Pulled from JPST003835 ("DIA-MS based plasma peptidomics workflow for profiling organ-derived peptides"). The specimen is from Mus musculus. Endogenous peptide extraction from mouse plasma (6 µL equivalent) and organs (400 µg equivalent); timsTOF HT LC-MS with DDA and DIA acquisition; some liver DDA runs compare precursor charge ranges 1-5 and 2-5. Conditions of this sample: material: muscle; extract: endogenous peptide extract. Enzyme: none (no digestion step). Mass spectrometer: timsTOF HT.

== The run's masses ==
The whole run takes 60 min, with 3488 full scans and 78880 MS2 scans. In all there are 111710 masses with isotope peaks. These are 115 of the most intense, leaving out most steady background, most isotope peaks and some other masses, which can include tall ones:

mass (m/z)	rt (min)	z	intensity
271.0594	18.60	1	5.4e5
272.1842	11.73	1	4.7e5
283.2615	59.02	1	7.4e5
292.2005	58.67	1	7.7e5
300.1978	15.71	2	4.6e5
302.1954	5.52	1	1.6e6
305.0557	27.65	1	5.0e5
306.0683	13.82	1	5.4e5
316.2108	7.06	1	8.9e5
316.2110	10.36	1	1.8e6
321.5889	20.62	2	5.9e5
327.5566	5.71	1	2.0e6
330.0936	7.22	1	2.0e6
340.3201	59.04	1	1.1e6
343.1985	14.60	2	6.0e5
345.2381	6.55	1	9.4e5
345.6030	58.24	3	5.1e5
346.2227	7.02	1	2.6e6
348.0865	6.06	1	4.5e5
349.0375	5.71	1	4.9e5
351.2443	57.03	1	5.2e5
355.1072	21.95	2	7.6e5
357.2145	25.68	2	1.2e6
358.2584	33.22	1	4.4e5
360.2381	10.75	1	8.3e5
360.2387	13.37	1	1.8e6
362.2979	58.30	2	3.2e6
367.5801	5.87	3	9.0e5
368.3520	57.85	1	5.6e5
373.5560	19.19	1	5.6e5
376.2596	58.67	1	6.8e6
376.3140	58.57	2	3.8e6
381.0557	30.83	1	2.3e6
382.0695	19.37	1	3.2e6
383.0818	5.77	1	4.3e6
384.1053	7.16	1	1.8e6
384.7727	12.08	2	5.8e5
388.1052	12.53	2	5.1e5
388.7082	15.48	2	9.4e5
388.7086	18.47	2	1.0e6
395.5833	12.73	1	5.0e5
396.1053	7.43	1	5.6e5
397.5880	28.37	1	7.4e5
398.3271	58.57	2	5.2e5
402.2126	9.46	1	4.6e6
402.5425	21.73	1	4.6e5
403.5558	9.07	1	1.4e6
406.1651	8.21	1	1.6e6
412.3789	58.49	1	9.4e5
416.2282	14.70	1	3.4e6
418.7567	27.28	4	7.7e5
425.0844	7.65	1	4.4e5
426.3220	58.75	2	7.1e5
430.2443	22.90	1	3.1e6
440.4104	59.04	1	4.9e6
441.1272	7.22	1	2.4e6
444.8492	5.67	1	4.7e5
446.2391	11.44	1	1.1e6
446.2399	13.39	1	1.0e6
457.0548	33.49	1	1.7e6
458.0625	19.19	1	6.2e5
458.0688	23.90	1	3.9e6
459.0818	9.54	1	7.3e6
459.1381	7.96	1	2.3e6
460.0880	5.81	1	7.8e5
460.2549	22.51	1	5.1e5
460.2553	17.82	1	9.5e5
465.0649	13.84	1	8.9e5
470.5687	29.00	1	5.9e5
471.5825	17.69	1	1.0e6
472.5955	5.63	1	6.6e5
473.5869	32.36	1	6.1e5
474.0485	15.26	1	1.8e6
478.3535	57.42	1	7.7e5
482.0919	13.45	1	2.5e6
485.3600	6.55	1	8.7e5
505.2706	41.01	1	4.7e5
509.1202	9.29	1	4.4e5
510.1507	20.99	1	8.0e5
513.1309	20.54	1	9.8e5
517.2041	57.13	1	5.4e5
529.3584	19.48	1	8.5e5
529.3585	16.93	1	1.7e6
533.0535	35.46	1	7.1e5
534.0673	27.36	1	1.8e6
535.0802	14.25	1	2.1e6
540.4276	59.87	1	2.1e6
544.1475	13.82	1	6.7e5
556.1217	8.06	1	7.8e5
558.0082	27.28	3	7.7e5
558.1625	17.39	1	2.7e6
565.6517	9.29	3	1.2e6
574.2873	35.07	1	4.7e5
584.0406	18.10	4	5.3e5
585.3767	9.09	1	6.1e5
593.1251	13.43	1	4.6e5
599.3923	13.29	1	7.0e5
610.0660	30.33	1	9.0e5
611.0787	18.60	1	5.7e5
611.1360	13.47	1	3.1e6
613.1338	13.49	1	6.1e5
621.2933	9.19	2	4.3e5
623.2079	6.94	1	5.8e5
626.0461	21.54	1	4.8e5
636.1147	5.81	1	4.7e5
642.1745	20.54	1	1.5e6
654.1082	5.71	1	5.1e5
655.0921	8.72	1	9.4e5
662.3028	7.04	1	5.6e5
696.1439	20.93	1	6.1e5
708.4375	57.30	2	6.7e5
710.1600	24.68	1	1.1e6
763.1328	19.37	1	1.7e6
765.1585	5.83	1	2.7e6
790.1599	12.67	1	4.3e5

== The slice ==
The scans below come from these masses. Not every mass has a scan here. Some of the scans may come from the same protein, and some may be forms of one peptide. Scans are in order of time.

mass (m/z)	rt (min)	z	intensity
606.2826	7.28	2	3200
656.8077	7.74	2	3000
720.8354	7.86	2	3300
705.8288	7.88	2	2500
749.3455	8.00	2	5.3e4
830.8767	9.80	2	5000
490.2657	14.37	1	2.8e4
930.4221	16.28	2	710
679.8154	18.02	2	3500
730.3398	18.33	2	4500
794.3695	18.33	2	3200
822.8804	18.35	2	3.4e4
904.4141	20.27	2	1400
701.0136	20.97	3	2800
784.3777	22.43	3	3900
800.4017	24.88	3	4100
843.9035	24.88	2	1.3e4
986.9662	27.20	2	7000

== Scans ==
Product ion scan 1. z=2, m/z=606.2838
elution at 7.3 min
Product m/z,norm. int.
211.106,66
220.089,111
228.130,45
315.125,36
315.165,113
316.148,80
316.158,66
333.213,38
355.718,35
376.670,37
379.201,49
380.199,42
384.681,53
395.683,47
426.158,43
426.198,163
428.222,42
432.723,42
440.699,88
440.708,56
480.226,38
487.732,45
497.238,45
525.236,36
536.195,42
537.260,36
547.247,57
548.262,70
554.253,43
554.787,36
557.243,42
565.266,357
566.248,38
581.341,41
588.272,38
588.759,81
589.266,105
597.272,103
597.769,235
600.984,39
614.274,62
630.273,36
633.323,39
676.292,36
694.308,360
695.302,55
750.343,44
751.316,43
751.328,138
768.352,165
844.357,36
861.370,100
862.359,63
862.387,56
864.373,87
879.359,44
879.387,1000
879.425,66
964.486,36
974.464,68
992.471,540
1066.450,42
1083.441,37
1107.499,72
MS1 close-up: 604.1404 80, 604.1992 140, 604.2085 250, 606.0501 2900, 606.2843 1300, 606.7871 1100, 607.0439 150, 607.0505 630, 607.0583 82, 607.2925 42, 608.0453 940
Call: KSYGEEGQLNS
Conf.: almost certain
Other candidates: none found
From: Svs2 protein (Semg1, Q3B802)
Labelled peaks: 220.089: y2 | 1083.441: y10 | 379.201: b3 | 565.266: b5 | 694.308: b6 | 751.328: b7 | 879.387: b8 | 992.471: b9 | 315.165: y3-H2O | 316.148: y3-NH3 | 630.273: y6-NH3 | 1066.450: y10-NH3 | 547.247: b5-H2O | 676.292: b6-H2O | 861.370: b8-H2O | 862.359: b8-NH3 | 974.464: b9-H2O | 487.732: b9-H2O(2+) | 597.272: parent-H2O(2+) | 597.769: parent-NH3(2+)

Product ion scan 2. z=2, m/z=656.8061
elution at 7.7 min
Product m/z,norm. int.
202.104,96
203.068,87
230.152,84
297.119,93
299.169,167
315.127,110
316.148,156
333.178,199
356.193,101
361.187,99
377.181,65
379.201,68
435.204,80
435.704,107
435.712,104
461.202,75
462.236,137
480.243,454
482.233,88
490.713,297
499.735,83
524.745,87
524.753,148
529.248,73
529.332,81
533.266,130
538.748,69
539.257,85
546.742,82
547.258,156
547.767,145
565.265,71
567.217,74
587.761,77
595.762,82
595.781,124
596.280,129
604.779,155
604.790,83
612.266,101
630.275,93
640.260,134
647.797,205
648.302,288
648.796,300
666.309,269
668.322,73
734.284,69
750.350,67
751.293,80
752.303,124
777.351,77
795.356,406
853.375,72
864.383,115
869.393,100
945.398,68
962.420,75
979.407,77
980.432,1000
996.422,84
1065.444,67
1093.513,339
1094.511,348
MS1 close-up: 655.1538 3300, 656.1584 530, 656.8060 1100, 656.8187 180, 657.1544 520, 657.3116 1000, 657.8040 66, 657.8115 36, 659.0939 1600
Compared with scan 1, the neutral mass is about 101.04 Da heavier. Shifted by that mass: that scan's b3 to 480.243 (b4 here), b5 to 666.309 (b6 here), b6 to 795.356 (b7 here), b8 to 980.432 (b9 here), b9 to 1093.513 (b10 here).
Call: TKSYGEEGQLNS
Conf.: almost certain
Other candidates: none found
From: Svs2 protein (Semg1, Q3B802)
Labelled peaks: 333.178: y3 | 996.422: y9 | 230.152: b2 | 480.243: b4 | 666.309: b6 | 795.356: b7 | 980.432: b9 | 490.713: b9(2+) | 1093.513: b10 | 547.258: b10(2+) | 203.068: y2-NH3 | 316.148: y3-NH3 | 630.275: y6-NH3 | 979.407: y9-NH3 | 1065.444: y10-H2O | 299.169: b3-H2O | 462.236: b4-H2O | 777.351: b7-H2O | 962.420: b9-H2O | 538.748: b10-NH3(2+) | 595.762: b11-NH3(2+) | 647.797: parent-H2O(2+) | 648.302: parent-NH3(2+) | 297.119: internal EGQ-H2O | 315.127: internal EGQ | 356.193: internal QLN | 1094.511: b10+i

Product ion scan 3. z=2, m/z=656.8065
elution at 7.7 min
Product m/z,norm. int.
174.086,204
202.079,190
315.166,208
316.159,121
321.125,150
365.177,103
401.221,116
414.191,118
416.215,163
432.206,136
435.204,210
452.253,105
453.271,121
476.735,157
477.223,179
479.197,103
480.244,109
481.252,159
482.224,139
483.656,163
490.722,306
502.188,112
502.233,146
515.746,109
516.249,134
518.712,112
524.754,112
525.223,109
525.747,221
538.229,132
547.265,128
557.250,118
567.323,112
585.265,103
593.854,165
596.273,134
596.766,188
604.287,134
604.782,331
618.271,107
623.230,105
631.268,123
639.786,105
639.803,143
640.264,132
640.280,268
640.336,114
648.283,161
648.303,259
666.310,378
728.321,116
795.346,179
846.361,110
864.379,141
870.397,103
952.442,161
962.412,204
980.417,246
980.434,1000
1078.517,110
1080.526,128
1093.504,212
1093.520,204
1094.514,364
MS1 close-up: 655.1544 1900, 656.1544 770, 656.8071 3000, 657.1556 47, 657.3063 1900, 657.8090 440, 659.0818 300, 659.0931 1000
Same precursor as scan 2 and at about the same time. Shared peaks include that scan's b4, b6, b7, b9, b9(2+), b10 and b10(2+).
Call: TKSYGEEGQLNS
Conf.: almost certain
Other candidates: none found
From: Svs2 protein (Semg1, Q3B802)
Labelled peaks: 480.244: b4 | 666.310: b6 | 795.346: b7 | 980.434: b9 | 490.722: b9(2+) | 1093.520: b10 | 547.265: b10(2+) | 604.287: b11(2+) | 202.079: y2-H2O | 315.166: y3-H2O | 648.303: b6-H2O | 962.412: b9-H2O | 452.253: a4 | 952.442: a9 | 648.283: parent-NH3(2+)

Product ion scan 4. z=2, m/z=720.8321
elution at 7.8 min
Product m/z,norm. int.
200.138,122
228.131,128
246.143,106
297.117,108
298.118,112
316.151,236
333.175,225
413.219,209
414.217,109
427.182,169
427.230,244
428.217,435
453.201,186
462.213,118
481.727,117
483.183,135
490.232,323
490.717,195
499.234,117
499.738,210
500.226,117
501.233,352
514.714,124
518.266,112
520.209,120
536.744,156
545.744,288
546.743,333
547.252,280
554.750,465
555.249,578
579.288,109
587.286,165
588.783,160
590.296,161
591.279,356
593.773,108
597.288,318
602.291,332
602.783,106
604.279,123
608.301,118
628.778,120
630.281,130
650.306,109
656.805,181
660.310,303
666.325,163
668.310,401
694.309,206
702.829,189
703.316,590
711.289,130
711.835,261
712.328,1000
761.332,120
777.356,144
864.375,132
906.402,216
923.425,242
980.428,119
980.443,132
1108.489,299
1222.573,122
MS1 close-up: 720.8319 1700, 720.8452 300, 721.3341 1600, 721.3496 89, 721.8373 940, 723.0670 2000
Relative to scan 3, the neutral mass is about 128.05 Da heavier. Moved by the same mass, divided by the ion's charge: scan 3's b4 to 608.301 (b5 here), b9 to 1108.489 (b10 here), b9(2+) to 554.750 (b10(2+) here), b11(2+) to 668.310 (b12(2+) here).
Call: QTKSYGEEGQLNS
Conf.: highly likely
Other candidates: none found
From: Svs2 protein (Semg1, Q3B802)
Labelled peaks: 333.175: y3 | 518.266: y5 | 656.805: y12(2+) | 608.301: b5 | 923.425: b8 | 462.213: b8(2+) | 980.428: b9 | 490.717: b9(2+) | 1108.489: b10 | 554.750: b10(2+) | 668.310: b12(2+) | 316.151: y3-NH3 | 501.233: y5-NH3 | 630.281: y6-NH3 | 427.230: b4-H2O | 428.217: b4-NH3 | 590.296: b5-H2O | 591.279: b5-NH3 | 777.356: b7-NH3 | 906.402: b8-NH3 | 453.201: b8-H2O(2+) | 545.744: b10-H2O(2+) | 602.291: b11-H2O(2+) | 602.783: b11-NH3(2+) | 711.835: parent-H2O(2+) | 712.328: parent-NH3(2+) | 555.249: b10(2+)+i

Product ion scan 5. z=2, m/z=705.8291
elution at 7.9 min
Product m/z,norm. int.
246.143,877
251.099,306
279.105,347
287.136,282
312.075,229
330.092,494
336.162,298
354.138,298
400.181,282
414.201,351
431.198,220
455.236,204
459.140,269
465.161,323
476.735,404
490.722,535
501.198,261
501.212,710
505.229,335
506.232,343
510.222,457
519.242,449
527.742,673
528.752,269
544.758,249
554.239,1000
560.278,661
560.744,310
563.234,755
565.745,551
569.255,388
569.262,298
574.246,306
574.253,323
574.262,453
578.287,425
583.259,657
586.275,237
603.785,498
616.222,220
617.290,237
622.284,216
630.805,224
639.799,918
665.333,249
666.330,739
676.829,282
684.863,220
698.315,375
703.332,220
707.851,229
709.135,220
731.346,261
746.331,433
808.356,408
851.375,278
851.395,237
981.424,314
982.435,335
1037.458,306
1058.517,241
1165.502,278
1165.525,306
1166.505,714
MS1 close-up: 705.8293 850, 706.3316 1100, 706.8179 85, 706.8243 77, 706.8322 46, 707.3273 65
Call: GQTKSYGEEGQLN
Conf.: almost certain
Other candidates: none found
From: Svs2 protein (Semg1, Q3B802)
Labelled peaks: 246.143: y2 | 560.278: y5 | 746.331: y7 | 287.136: b3 | 665.333: b6 | 851.395: b8 | 490.722: b9(2+) | 1037.458: b10 | 1165.502: b11 | 583.259: b11(2+) | 639.799: b12(2+) | 414.201: y4-NH3 | 510.222: b10-H2O(2+) | 574.253: b11-H2O(2+) | 630.805: b12-H2O(2+)

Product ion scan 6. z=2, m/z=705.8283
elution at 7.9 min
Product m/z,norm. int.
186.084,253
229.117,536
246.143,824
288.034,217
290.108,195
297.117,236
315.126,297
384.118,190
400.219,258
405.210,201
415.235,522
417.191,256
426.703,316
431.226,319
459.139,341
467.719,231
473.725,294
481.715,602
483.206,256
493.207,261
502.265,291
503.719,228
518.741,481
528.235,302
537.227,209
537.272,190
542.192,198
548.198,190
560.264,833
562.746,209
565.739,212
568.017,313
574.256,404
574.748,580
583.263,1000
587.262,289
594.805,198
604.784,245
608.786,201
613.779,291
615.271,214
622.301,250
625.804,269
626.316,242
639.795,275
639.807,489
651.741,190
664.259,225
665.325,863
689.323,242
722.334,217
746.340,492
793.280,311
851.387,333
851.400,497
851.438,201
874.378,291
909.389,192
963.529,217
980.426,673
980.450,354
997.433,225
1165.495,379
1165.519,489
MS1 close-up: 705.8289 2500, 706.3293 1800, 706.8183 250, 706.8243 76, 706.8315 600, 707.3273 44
The same precursor as scan 5 and at about the same time. Recurring here: scan 5's b6, b8, b11, b11(2+), b12(2+), y2 and y7.
Call: GQTKSYGEEGQLN
Conf.: almost certain
Other candidates: none found
From: Svs2 protein (Semg1, Q3B802)
Labelled peaks: 246.143: y2 | 431.226: y4 | 560.264: y5 | 689.323: y6 | 746.340: y7 | 909.389: y8 | 186.084: b2 | 415.235: b4 | 502.265: b5 | 665.325: b6 | 722.334: b7 | 851.387: b8 | 980.426: b9 | 1165.519: b11 | 583.263: b11(2+) | 639.807: b12(2+) | 229.117: y2-NH3 | 604.784: y11-NH3(2+) | 417.191: b8-H2O(2+) | 481.715: b9-H2O(2+) | 574.256: b11-H2O(2+) | 574.748: b11-NH3(2+)

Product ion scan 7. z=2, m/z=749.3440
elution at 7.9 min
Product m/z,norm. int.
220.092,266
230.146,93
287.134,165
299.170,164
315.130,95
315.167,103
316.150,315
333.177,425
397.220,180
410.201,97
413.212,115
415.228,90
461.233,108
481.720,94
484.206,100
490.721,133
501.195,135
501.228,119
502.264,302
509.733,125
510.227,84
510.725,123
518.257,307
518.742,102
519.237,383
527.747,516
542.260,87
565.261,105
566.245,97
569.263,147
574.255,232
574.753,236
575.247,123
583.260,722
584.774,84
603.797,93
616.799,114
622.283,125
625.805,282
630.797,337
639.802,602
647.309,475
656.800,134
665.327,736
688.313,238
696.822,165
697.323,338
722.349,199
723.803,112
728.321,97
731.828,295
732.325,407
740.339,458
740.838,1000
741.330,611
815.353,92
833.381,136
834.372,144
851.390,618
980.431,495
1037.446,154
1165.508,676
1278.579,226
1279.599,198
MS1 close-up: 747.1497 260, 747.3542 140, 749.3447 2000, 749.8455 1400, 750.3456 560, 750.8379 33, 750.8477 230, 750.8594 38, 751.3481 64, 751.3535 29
Against scan 4, the neutral mass is about 57.02 Da heavier. Recurring here: scan 4's y3, y5 and y12(2+). Moved by the same mass, divided by the ion's charge: scan 4's b5 to 665.327 (b6 here), b8 to 980.431 (b9 here), b8(2+) to 490.721 (b9(2+) here), b9 to 1037.446 (b10 here), b9(2+) to 519.237 (b10(2+) here).
Call: GQTKSYGEEGQLNS
Conf.: almost certain
Other candidates: none found
From: Svs2 protein (Semg1, Q3B802)
Labelled peaks: 220.092: y2 | 333.177: y3 | 461.233: y4 | 518.257: y5 | 647.309: y6 | 656.800: y12(2+) | 287.134: b3 | 415.228: b4 | 502.264: b5 | 665.327: b6 | 722.349: b7 | 851.390: b8 | 980.431: b9 | 490.721: b9(2+) | 1037.446: b10 | 519.237: b10(2+) | 1165.508: b11 | 583.260: b11(2+) | 1278.579: b12 | 639.802: b12(2+) | 696.822: b13(2+) | 315.167: y3-H2O | 316.150: y3-NH3 | 501.228: y5-NH3 | 815.353: y8-H2O | 397.220: b4-H2O | 833.381: b8-H2O | 834.372: b8-NH3 | 481.720: b9-H2O(2+) | 510.227: b10-H2O(2+) | 510.725: b10-NH3(2+) | 574.255: b11-H2O(2+) | 574.753: b11-NH3(2+) | 630.797: b12-H2O(2+) | 688.313: b13-NH3(2+) | 740.339: parent-H2O(2+) | 740.838: parent-NH3(2+) | 299.170: internal GQL | 315.130: internal EGQ | 413.212: internal GQLN

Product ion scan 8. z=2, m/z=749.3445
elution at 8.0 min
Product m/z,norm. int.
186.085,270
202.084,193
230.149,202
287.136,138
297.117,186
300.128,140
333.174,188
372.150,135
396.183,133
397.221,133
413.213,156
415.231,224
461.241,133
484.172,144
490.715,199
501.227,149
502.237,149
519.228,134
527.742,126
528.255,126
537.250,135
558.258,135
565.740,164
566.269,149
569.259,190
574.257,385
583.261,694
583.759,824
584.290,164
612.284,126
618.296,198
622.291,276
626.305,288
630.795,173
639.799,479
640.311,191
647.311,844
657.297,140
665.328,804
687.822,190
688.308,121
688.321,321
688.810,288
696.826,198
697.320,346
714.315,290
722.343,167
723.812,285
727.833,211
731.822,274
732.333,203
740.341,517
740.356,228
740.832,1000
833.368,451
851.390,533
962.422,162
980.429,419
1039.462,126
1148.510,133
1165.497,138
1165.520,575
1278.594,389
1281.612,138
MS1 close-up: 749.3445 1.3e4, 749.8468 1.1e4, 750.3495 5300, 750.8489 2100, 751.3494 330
Same precursor as scan 7 and at about the same time. Recurring here: scan 7's b11, b11(2+), b12, b12(2+), b13(2+), y3, y4 and y6.
Call: GQTKSYGEEGQLNS
Conf.: almost certain
Other candidates: none found
From: Svs2 protein (Semg1, Q3B802)
Labelled peaks: 333.174: y3 | 461.241: y4 | 647.311: y6 | 833.368: y8 | 186.085: b2 | 287.136: b3 | 415.231: b4 | 665.328: b6 | 722.343: b7 | 851.390: b8 | 980.429: b9 | 490.715: b9(2+) | 519.228: b10(2+) | 1165.520: b11 | 583.261: b11(2+) | 1278.594: b12 | 639.799: b12(2+) | 696.826: b13(2+) | 202.084: y2-H2O | 501.227: y5-NH3 | 397.221: b4-H2O | 962.422: b9-H2O | 574.257: b11-H2O(2+) | 630.795: b12-H2O(2+) | 687.822: b13-H2O(2+) | 688.308: b13-NH3(2+) | 740.341: parent-H2O(2+) | 740.832: parent-NH3(2+) | 230.149: internal TK | 413.213: internal GQLN | 583.759: b11(2+)+i

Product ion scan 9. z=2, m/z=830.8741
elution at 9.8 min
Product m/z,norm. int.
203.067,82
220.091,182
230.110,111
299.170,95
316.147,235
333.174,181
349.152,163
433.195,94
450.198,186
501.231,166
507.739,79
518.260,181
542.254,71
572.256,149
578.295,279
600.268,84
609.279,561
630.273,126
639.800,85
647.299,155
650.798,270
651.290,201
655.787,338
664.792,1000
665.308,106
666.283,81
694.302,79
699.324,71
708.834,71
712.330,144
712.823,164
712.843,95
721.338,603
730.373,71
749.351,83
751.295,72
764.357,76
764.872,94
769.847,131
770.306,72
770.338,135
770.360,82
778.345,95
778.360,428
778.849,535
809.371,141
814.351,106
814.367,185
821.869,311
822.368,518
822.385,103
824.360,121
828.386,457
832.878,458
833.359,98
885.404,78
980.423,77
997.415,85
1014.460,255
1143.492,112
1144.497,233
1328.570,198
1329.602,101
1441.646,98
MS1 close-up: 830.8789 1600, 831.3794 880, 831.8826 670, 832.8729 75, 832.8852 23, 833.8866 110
Compared with scan 8, this peptide measures about 163.06 Da heavier. Recurring here: that scan's y3, y6 and y8. Moved by the same mass: that scan's b2 to 349.152 (b3 here), b3 to 450.198 (b4 here), b4 to 578.295 (b5 here), b6 to 828.386 (b7 here), b7 to 885.404 (b8 here).
Call: YGQTKSYGEEGQLNS
Conf.: almost certain
Other candidates: none found
From: Svs2 protein (Semg1, Q3B802)
Labelled peaks: 220.091: y2 | 333.174: y3 | 518.260: y5 | 647.299: y6 | 833.359: y8 | 749.351: y14(2+) | 349.152: b3 | 450.198: b4 | 578.295: b5 | 828.386: b7 | 885.404: b8 | 1014.460: b9 | 507.739: b9(2+) | 1143.492: b10 | 572.256: b10(2+) | 1328.570: b12 | 664.792: b12(2+) | 1441.646: b13 | 721.338: b13(2+) | 778.360: b14(2+) | 203.067: y2-NH3 | 316.147: y3-NH3 | 501.231: y5-NH3 | 630.273: y6-NH3 | 997.415: b9-NH3 | 655.787: b12-H2O(2+) | 712.330: b13-H2O(2+) | 712.823: b13-NH3(2+) | 769.847: b14-NH3(2+) | 821.869: parent-H2O(2+) | 822.368: parent-NH3(2+) | 299.170: internal GQL

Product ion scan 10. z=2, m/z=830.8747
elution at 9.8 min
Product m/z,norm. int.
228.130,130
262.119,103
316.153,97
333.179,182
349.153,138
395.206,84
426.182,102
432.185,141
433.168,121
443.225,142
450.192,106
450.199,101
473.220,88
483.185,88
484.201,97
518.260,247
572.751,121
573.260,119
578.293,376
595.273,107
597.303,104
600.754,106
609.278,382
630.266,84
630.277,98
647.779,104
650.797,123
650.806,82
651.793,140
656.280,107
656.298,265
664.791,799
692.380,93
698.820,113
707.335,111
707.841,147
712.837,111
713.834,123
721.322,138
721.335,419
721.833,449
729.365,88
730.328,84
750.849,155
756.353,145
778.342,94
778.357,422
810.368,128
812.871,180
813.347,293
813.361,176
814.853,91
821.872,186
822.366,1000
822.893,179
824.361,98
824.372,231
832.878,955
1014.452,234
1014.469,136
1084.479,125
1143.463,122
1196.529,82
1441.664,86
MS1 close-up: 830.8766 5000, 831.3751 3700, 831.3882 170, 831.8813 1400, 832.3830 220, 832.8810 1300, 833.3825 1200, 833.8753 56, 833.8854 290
Same precursor as scan 9 and at about the same time. Recurring here: that scan's b5, b9, b12(2+), b13, b13(2+), b14(2+), y3 and y5.
Call: YGQTKSYGEEGQLNS
Conf.: almost certain
Other candidates: none found
From: Svs2 protein (Semg1, Q3B802)
Labelled peaks: 333.179: y3 | 518.260: y5 | 349.153: b3 | 450.199: b4 | 578.293: b5 | 1014.452: b9 | 664.791: b12(2+) | 1441.664: b13 | 721.335: b13(2+) | 778.357: b14(2+) | 316.153: y3-NH3 | 443.225: y4-H2O | 630.277: y6-NH3 | 432.185: b4-H2O | 433.168: b4-NH3 | 656.280: b12-NH3(2+) | 821.872: parent-H2O(2+) | 822.366: parent-NH3(2+) | 721.833: b13(2+)+i

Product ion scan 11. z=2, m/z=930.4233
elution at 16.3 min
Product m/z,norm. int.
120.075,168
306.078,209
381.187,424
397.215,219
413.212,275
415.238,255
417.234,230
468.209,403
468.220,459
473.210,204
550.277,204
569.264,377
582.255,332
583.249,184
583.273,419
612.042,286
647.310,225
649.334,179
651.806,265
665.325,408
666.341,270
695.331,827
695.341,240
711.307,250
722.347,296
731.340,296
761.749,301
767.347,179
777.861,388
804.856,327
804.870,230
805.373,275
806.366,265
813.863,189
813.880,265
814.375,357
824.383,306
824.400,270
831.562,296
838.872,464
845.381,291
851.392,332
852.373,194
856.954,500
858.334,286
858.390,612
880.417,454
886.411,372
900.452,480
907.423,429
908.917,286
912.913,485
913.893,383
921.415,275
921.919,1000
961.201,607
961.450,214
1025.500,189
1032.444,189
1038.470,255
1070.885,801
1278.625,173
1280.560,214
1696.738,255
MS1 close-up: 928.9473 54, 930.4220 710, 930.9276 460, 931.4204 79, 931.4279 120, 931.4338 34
Against scan 8, the neutral mass is about 362.16 Da heavier. Recurring here: scan 8's b6, b7 and b8. Shifted by that mass: that scan's y3 to 695.341 (y6 here).
Call: GQTKSYGEEGQLNSFSQ
Conf.: almost certain
Other candidates: none found
From: Svs2 protein (Semg1, Q3B802)
Labelled peaks: 468.209: y4 | 582.255: y5 | 695.341: y6 | 880.417: y8 | 665.325: b6 | 722.347: b7 | 851.392: b8 | 813.880: b15(2+) | 806.366: y7-NH3 | 397.215: b4-H2O | 647.310: b6-H2O | 731.340: b14-H2O(2+) | 804.870: b15-H2O(2+) | 1696.738: b16-NH3 | 921.415: parent-H2O(2+) | 921.919: parent-NH3(2+) | 413.212: internal GQLN | 805.373: b15-H2O(2+)+i | 814.375: b15(2+)+i

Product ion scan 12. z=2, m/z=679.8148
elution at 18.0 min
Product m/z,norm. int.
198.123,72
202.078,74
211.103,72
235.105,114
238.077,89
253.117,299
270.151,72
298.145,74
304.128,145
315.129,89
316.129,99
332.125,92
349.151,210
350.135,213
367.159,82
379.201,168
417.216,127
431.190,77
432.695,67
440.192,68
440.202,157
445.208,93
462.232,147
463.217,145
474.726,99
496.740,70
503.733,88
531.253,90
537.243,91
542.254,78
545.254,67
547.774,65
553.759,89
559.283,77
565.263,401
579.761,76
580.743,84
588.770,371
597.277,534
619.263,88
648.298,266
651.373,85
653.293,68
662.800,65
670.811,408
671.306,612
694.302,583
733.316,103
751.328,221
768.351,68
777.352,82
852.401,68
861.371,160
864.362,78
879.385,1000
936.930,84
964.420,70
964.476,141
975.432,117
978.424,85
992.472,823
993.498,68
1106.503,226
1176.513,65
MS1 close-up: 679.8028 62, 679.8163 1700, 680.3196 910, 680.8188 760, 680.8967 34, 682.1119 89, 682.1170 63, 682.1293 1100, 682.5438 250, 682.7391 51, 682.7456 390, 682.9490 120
Relative to scan 1, the neutral mass is about 147.06 Da heavier. Recurring here: scan 1's b3, b5, b6, b7, b8 and b9. Moved by the same mass: scan 1's y2 to 367.159 (y3 here).
Call: KSYGEEGQLNSF
Conf.: almost certain
Other candidates: none found
From: Svs2 protein (Semg1, Q3B802)
Labelled peaks: 253.117: y2 | 367.159: y3 | 379.201: b3 | 565.263: b5 | 694.302: b6 | 751.328: b7 | 879.385: b8 | 440.192: b8(2+) | 992.472: b9 | 496.740: b9(2+) | 1106.503: b10 | 553.759: b10(2+) | 597.277: b11(2+) | 235.105: y2-H2O | 349.151: y3-H2O | 350.135: y3-NH3 | 462.232: y4-H2O | 463.217: y4-NH3 | 648.298: y6-NH3 | 777.352: y7-NH3 | 198.123: b2-H2O | 733.316: b7-H2O | 861.371: b8-H2O | 431.190: b8-H2O(2+) | 975.432: b9-NH3 | 545.254: b10-NH3(2+) | 1176.513: b11-NH3 | 588.770: b11-NH3(2+) | 964.476: a9 | 670.811: parent-H2O(2+) | 671.306: parent-NH3(2+) | 315.129: internal EGQ

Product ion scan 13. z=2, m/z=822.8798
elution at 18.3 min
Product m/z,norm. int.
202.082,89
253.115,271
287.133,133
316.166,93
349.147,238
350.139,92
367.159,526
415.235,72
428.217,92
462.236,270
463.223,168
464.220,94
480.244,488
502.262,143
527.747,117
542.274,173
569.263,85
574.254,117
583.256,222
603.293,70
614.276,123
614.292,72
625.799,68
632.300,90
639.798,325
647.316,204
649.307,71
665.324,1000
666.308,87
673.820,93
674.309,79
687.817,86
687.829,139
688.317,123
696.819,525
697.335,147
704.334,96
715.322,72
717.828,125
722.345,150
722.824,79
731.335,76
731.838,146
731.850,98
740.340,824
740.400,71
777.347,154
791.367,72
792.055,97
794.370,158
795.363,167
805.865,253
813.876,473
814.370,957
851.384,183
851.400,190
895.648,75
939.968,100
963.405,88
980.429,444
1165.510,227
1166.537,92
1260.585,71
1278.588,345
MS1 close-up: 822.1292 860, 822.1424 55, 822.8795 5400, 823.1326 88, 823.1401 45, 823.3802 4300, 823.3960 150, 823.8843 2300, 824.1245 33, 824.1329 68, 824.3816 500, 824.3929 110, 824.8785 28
Relative to scan 8, the neutral mass is about 147.07 Da heavier. The peaks in common include that scan's b7, b8, b9, b11, b11(2+), b12, b12(2+) and b13(2+). Moved by the same mass: scan 8's y3 to 480.244 (y4 here), y6 to 794.370 (y7 here).
Call: GQTKSYGEEGQLNSF
Conf.: almost certain
Other candidates: none found
From: Svs2 protein (Semg1, Q3B802)
Labelled peaks: 253.115: y2 | 367.159: y3 | 480.244: y4 | 794.370: y7 | 287.133: b3 | 415.235: b4 | 502.262: b5 | 665.324: b6 | 722.345: b7 | 851.384: b8 | 980.429: b9 | 1165.510: b11 | 583.256: b11(2+) | 1278.588: b12 | 639.798: b12(2+) | 696.819: b13(2+) | 740.340: b14(2+) | 349.147: y3-H2O | 350.139: y3-NH3 | 462.236: y4-H2O | 463.223: y4-NH3 | 777.347: y7-NH3 | 647.316: b6-H2O | 704.334: b7-H2O | 963.405: b9-NH3 | 574.254: b11-H2O(2+) | 1260.585: b12-H2O | 687.817: b13-H2O(2+) | 688.317: b13-NH3(2+) | 731.335: b14-H2O(2+) | 731.838: b14-NH3(2+) | 813.876: parent-H2O(2+) | 814.370: parent-NH3(2+) | 202.082: internal NS

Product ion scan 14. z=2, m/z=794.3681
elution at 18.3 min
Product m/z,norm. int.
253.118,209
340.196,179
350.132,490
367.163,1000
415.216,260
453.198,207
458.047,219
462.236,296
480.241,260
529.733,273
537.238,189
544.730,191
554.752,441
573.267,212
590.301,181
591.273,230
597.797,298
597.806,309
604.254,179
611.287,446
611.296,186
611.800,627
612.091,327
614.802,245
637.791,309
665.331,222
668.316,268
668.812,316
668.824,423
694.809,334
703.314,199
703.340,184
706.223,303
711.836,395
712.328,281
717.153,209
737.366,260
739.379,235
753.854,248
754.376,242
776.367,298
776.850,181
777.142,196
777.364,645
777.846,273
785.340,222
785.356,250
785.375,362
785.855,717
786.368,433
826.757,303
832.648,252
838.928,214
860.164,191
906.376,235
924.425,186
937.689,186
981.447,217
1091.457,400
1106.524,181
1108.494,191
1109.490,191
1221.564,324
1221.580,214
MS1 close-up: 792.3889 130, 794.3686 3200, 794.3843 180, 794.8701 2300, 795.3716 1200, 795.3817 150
Against scan 13, the neutral mass is about 57.02 Da lighter. Recurring here: scan 13's y2, y3 and y4. Shifted by that mass, divided by the ion's charge: that scan's b7 to 665.331 (b6 here), b11 to 1108.494 (b10 here), b11(2+) to 554.752 (b10(2+) here), b12 to 1221.580 (b11 here), b12(2+) to 611.287 (b11(2+) here).
Call: QTKSYGEEGQLNSF
Conf.: highly likely
Other candidates: none found
From: Svs2 protein (Semg1, Q3B802)
Labelled peaks: 253.118: y2 | 367.163: y3 | 480.241: y4 | 665.331: b6 | 1108.494: b10 | 554.752: b10(2+) | 1221.580: b11 | 611.287: b11(2+) | 668.316: b12(2+) | 711.836: b13(2+) | 350.132: y3-NH3 | 462.236: y4-H2O | 340.196: b3-H2O | 590.301: b5-H2O | 591.273: b5-NH3 | 776.367: b7-H2O | 906.376: b8-NH3 | 453.198: b8-H2O(2+) | 1091.457: b10-NH3 | 703.314: b13-NH3(2+) | 785.356: parent-H2O(2+) | 785.855: parent-NH3(2+) | 668.824: b12(2+)+i | 1109.490: b10+i

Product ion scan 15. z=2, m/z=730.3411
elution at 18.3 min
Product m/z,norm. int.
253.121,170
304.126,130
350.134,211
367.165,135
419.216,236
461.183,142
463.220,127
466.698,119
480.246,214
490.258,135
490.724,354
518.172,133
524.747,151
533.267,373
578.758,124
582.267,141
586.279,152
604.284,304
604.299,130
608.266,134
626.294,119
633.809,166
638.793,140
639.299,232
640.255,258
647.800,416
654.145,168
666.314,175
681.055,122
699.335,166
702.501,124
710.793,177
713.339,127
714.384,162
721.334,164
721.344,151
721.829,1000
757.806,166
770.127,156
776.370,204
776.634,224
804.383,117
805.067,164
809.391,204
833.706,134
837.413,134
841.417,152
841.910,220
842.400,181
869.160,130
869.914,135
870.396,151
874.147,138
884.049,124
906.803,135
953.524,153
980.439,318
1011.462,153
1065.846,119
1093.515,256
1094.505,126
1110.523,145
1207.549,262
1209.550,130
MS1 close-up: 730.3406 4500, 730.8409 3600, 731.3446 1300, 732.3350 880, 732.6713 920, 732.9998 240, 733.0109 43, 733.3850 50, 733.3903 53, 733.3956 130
Compared with scan 12, this peptide measures about 101.05 Da heavier. Shared peaks include that scan's y2 and y3. Shifted by that mass, divided by the ion's charge: that scan's b3 to 480.246 (b4 here), b5 to 666.314 (b6 here), b8 to 980.439 (b9 here), b8(2+) to 490.724 (b9(2+) here), b9 to 1093.515 (b10 here).
Call: TKSYGEEGQLNSF
Conf.: almost certain
Other candidates: none found
From: Svs2 protein (Semg1, Q3B802)
Labelled peaks: 253.121: y2 | 367.165: y3 | 480.246: b4 | 666.314: b6 | 980.439: b9 | 490.724: b9(2+) | 1093.515: b10 | 1207.549: b11 | 604.284: b11(2+) | 647.800: b12(2+) | 350.134: y3-NH3 | 776.370: y7-H2O | 463.220: b4-NH3 | 638.793: b12-H2O(2+) | 721.334: parent-H2O(2+) | 721.829: parent-NH3(2+)

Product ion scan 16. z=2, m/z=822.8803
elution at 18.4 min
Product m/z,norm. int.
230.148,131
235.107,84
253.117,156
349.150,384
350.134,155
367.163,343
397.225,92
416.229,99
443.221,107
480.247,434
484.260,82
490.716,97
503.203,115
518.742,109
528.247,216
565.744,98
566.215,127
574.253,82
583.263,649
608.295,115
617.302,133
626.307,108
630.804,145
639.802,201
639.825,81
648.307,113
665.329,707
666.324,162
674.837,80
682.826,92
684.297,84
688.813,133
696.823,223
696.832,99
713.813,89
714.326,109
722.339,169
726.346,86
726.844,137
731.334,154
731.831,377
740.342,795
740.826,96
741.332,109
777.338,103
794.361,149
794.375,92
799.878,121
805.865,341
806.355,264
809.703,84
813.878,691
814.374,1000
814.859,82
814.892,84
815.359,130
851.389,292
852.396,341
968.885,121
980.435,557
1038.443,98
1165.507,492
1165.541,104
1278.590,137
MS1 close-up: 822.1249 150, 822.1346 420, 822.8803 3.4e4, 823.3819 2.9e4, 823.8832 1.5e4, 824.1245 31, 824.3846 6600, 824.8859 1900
The same precursor as scan 13 and at about the same time. The peaks in common include scan 13's b12, b12(2+), b13(2+), b14(2+), y2, y3, y4 and y7.
Call: GQTKSYGEEGQLNSF
Conf.: almost certain
Other candidates: none found
From: Svs2 protein (Semg1, Q3B802)
Labelled peaks: 253.117: y2 | 367.163: y3 | 480.247: y4 | 608.295: y5 | 794.375: y7 | 665.329: b6 | 722.339: b7 | 851.389: b8 | 980.435: b9 | 490.716: b9(2+) | 1165.507: b11 | 583.263: b11(2+) | 1278.590: b12 | 639.802: b12(2+) | 696.823: b13(2+) | 740.342: b14(2+) | 235.107: y2-H2O | 349.150: y3-H2O | 350.134: y3-NH3 | 777.338: y7-NH3 | 397.225: b4-H2O | 484.260: b5-H2O | 648.307: b6-NH3 | 574.253: b11-H2O(2+) | 630.804: b12-H2O(2+) | 731.334: b14-H2O(2+) | 731.831: b14-NH3(2+) | 813.878: parent-H2O(2+) | 814.374: parent-NH3(2+) | 230.148: internal TK

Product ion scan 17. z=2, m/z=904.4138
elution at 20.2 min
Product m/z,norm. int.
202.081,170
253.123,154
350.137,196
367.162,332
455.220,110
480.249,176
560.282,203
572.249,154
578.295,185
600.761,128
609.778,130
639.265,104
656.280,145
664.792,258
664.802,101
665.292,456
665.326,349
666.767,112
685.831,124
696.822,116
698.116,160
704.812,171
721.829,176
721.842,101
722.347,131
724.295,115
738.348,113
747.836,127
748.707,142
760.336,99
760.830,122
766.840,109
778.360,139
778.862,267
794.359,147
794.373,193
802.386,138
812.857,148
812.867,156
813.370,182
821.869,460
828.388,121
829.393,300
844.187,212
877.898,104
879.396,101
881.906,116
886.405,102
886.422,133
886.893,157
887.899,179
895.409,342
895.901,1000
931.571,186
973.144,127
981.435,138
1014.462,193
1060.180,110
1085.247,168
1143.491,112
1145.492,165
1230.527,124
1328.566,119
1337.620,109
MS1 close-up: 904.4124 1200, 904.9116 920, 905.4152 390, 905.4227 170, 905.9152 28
Compared with scan 10, the neutral mass is about 147.08 Da heavier. Recurring here: scan 10's b5, b9, b12(2+) and b14(2+). Moved by the same mass: that scan's y3 to 480.249 (y4 here).
Call: YGQTKSYGEEGQLNSF
Conf.: almost certain
Other candidates: none found
From: Svs2 protein (Semg1, Q3B802)
Labelled peaks: 253.123: y2 | 367.162: y3 | 480.249: y4 | 794.373: y7 | 1230.527: y11 | 578.295: b5 | 665.326: b6 | 828.388: b7 | 1014.462: b9 | 1143.491: b10 | 572.249: b10(2+) | 600.761: b11(2+) | 1328.566: b12 | 664.792: b12(2+) | 778.360: b14(2+) | 821.869: b15(2+) | 350.137: y3-NH3 | 721.829: y13-NH3(2+) | 560.282: b5-H2O | 656.280: b12-NH3(2+) | 812.867: b15-H2O(2+) | 813.370: b15-NH3(2+) | 895.409: parent-H2O(2+) | 895.901: parent-NH3(2+) | 202.081: internal NS

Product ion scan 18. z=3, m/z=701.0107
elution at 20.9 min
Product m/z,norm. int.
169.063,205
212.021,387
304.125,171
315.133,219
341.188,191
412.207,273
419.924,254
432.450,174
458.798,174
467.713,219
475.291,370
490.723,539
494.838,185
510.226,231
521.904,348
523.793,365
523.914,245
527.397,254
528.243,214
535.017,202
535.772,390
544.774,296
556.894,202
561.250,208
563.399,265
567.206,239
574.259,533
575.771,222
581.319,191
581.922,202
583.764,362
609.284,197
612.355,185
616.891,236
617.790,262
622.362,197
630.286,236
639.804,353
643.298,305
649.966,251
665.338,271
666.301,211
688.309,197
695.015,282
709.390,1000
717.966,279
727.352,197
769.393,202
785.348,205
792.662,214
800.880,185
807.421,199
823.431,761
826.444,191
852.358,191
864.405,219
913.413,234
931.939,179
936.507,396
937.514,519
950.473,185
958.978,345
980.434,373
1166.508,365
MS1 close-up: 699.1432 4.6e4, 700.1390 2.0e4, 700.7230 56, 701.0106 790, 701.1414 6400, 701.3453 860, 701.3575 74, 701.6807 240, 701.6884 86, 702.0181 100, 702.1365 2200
Relative to scan 11, the neutral mass is about 241.18 Da heavier. The peaks in common include that scan's b6. Shifted by that mass: that scan's y4 to 709.390 (y6 here), y5 to 823.431 (y7 here), y6 to 936.507 (y8 here).
Call: GQTKSYGEEGQLNSFSQLK
Conf.: highly likely
Other candidates: none found
From: Svs2 protein (Semg1, Q3B802)
Labelled peaks: 475.291: y4 | 622.362: y5 | 709.390: y6 | 823.431: y7 | 936.507: y8 | 665.338: b6 | 980.434: b9 | 490.723: b9(2+) | 639.804: b12(2+) | 523.793: y9-H2O(2+) | 169.063: b2-NH3 | 510.226: b10-H2O(2+) | 574.259: b11-H2O(2+) | 688.309: b13-NH3(2+) | 695.015: parent-H2O(3+) | 315.133: internal EGQ

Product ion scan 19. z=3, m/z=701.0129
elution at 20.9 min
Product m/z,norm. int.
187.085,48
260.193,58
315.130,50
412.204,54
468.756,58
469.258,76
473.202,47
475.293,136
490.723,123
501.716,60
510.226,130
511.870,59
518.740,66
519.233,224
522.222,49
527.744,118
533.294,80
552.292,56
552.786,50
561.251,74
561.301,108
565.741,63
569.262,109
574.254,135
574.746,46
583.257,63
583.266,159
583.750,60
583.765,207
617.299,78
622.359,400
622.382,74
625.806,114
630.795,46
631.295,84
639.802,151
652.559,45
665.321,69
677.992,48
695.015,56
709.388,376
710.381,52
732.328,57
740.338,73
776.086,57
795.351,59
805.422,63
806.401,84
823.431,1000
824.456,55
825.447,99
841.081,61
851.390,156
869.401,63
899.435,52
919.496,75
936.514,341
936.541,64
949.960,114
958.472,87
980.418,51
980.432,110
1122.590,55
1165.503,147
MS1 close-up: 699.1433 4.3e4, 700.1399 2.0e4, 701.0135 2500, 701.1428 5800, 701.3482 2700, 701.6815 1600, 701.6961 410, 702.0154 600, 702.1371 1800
Same precursor as scan 18 and at about the same time. The peaks in common include scan 18's b9, b9(2+), b12(2+), y4, y5, y6, y7 and y8.
Call: GQTKSYGEEGQLNSFSQLK
Conf.: almost certain
Other candidates: none found
From: Svs2 protein (Semg1, Q3B802)
Labelled peaks: 260.193: y2 | 475.293: y4 | 622.359: y5 | 709.388: y6 | 823.431: y7 | 936.514: y8 | 468.756: y8(2+) | 561.301: y10(2+) | 958.472: y17(2+) | 665.321: b6 | 851.390: b8 | 980.432: b9 | 490.723: b9(2+) | 519.233: b10(2+) | 1165.503: b11 | 583.257: b11(2+) | 639.802: b12(2+) | 740.338: b14(2+) | 805.422: y7-H2O | 806.401: y7-NH3 | 919.496: y8-NH3 | 552.292: y10-H2O(2+) | 552.786: y10-NH3(2+) | 617.299: y11-NH3(2+) | 899.435: y16-NH3(2+) | 949.960: y17-NH3(2+) | 510.226: b10-H2O(2+) | 574.254: b11-H2O(2+) | 574.746: b11-NH3(2+) | 630.795: b12-H2O(2+) | 631.295: b12-NH3(2+) | 695.015: parent-H2O(3+) | 315.130: internal EGQ

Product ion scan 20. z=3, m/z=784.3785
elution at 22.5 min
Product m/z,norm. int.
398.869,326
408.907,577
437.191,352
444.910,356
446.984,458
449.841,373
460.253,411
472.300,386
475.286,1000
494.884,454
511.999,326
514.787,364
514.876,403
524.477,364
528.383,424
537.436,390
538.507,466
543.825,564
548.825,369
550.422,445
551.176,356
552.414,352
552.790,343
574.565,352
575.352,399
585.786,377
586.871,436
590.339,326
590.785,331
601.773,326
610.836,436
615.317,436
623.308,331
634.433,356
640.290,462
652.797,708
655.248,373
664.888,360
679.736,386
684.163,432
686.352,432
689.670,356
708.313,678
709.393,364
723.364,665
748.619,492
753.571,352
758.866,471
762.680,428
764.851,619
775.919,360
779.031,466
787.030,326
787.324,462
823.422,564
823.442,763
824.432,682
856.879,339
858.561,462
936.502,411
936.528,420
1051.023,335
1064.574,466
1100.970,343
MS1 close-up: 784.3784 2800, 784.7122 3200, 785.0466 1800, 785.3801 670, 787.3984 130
Against scan 19, this peptide measures about 250.10 Da heavier. The peaks in common include that scan's y4, y6, y7 and y8. Moved by the same mass, divided by the ion's charge: scan 19's b11(2+) to 708.313 (b13(2+) here), b12(2+) to 764.851 (b14(2+) here).
Call: SYGQTKSYGEEGQLNSFSQLK
Conf.: highly likely
Other candidates: none found
From: Svs2 protein (Semg1, Q3B802)
Labelled peaks: 475.286: y4 | 709.393: y6 | 823.422: y7 | 936.528: y8 | 1064.574: y9 | 1051.023: y19(2+) | 708.313: b13(2+) | 764.851: b14(2+) | 460.253: y8-NH3(2+) | 552.790: y10-NH3(2+) | 856.879: b16-NH3(2+)

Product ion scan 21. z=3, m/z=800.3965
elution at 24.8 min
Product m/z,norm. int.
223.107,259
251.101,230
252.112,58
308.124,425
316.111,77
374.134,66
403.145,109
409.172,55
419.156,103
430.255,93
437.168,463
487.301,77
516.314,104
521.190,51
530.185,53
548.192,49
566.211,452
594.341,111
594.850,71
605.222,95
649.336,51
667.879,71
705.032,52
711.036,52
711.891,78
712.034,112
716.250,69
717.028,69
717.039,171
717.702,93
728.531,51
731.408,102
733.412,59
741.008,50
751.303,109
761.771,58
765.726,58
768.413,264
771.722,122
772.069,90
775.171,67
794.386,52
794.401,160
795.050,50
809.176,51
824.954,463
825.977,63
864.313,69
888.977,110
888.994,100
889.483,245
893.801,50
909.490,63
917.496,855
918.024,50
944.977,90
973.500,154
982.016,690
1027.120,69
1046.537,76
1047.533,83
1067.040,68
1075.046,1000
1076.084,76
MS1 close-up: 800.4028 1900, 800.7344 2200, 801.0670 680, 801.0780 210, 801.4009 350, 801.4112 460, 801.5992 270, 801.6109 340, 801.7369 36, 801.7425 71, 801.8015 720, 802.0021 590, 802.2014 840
Call: SYGEEGQLNSFSQLKSQGAQLK
Conf.: almost certain
Other candidates: none found
From: Svs2 protein (Semg1, Q3B802)
Labelled peaks: 516.314: y5 | 731.408: y7 | 430.255: y8(2+) | 594.341: y11(2+) | 667.879: y12(2+) | 768.413: y14(2+) | 824.954: y15(2+) | 888.977: y16(2+) | 917.496: y17(2+) | 982.016: y18(2+) | 1046.537: y19(2+) | 1075.046: y20(2+) | 717.039: y20(3+) | 251.101: b2 | 308.124: b3 | 437.168: b4 | 566.211: b5 | 973.500: y18-NH3(2+) | 419.156: b4-H2O | 548.192: b5-H2O | 605.222: b6-H2O | 223.107: a2 | 409.172: a4 | 794.401: parent-H2O(3+)

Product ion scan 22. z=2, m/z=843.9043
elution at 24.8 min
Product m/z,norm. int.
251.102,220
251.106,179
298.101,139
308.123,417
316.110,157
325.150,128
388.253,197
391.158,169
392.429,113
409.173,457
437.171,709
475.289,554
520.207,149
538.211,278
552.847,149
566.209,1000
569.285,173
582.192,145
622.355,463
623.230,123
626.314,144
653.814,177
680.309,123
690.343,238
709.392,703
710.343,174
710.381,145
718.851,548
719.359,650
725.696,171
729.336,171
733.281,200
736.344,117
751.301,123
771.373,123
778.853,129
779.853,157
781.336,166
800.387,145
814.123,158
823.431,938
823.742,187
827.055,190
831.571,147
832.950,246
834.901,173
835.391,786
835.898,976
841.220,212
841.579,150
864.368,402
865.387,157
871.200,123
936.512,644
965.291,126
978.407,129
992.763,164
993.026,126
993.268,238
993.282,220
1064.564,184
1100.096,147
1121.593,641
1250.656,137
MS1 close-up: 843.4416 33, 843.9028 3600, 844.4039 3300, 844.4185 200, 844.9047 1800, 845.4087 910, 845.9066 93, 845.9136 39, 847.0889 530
Against scan 18, the neutral mass is about 414.22 Da lighter. Recurring here: scan 18's y4, y5, y6, y7 and y8. Shifted by that mass: scan 18's b9 to 566.209 (b5 here).
Call: SYGEEGQLNSFSQLK
Conf.: almost certain
Other candidates: none found
From: Svs2 protein (Semg1, Q3B802)
Labelled peaks: 388.253: y3 | 475.289: y4 | 622.355: y5 | 709.392: y6 | 823.431: y7 | 936.512: y8 | 1064.564: y9 | 1121.593: y10 | 1250.656: y11 | 690.343: y12(2+) | 718.851: y13(2+) | 800.387: y14(2+) | 251.102: b2 | 308.123: b3 | 437.171: b4 | 566.209: b5 | 623.230: b6 | 751.301: b7 | 864.368: b8 | 978.407: b9 | 710.343: y13-NH3(2+) | 733.281: b7-H2O | 409.173: a4 | 538.211: a5 | 834.901: parent-H2O(2+) | 835.391: parent-NH3(2+) | 719.359: y13(2+)+i | 835.898: parent-NH3(2+)+i

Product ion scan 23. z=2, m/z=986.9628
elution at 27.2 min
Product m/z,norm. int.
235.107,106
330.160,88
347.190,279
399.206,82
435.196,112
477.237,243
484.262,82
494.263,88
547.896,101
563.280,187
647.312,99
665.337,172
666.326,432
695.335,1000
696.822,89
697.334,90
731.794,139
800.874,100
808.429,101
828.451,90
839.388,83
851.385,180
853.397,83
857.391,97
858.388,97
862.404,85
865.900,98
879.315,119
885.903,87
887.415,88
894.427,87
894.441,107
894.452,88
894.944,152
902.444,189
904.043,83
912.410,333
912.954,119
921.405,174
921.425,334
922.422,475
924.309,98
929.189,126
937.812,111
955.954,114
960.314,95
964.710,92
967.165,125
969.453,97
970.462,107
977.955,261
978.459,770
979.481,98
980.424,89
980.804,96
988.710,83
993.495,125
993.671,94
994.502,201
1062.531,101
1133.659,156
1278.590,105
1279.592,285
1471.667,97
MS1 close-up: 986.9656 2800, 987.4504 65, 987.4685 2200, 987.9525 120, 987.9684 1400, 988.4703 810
Compared with scan 11, the neutral mass is about 113.08 Da heavier. The peaks in common include that scan's b6 and b8. Moved by the same mass: that scan's y5 to 695.335 (y6 here), y6 to 808.429 (y7 here), y8 to 993.495 (y9 here).
Call: GQTKSYGEEGQLNSFSQL
Conf.: almost certain
Other candidates: none found
From: Svs2 protein (Semg1, Q3B802)
Labelled peaks: 347.190: y3 | 494.263: y4 | 695.335: y6 | 808.429: y7 | 993.495: y9 | 1471.667: y13 | 894.427: y16(2+) | 665.337: b6 | 851.385: b8 | 980.424: b9 | 1278.590: b12 | 696.822: b13(2+) | 857.391: b16(2+) | 921.425: b17(2+) | 330.160: y3-NH3 | 477.237: y4-NH3 | 563.280: y5-H2O | 885.903: y16-NH3(2+) | 647.312: b6-H2O | 912.410: b17-H2O(2+) | 977.955: parent-H2O(2+) | 978.459: parent-NH3(2+) | 235.107: internal SF

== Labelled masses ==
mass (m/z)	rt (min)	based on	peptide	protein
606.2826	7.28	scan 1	KSYGEEGQLNS	Semg1
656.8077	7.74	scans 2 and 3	TKSYGEEGQLNS	Semg1
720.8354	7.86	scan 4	QTKSYGEEGQLNS	Semg1
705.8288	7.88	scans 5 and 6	GQTKSYGEEGQLN	Semg1
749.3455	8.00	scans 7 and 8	GQTKSYGEEGQLNS	Semg1
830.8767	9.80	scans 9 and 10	YGQTKSYGEEGQLNS	Semg1
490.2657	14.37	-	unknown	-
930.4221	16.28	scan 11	GQTKSYGEEGQLNSFSQ	Semg1
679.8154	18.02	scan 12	KSYGEEGQLNSF	Semg1
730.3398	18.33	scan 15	TKSYGEEGQLNSF	Semg1
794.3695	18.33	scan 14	QTKSYGEEGQLNSF	Semg1
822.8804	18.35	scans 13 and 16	GQTKSYGEEGQLNSF	Semg1
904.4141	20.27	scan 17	YGQTKSYGEEGQLNSF	Semg1
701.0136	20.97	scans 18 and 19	GQTKSYGEEGQLNSFSQLK	Semg1
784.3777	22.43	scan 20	SYGQTKSYGEEGQLNSFSQLK	Semg1
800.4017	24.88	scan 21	SYGEEGQLNSFSQLKSQGAQLK	Semg1
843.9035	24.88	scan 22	SYGEEGQLNSFSQLK	Semg1
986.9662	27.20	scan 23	GQTKSYGEEGQLNSFSQL	Semg1

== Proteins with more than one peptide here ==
- Scans 1, 2, 3, 4, 5, 6, 7, 8, 9, 10, 11, 12, 13, 14, 15, 16, 17, 18, 19, 20, 21, 22 and 23: 17 peptides of Svs2 protein (Semg1, Q3B802). These scans cover residues 214-241 of its 409 residues.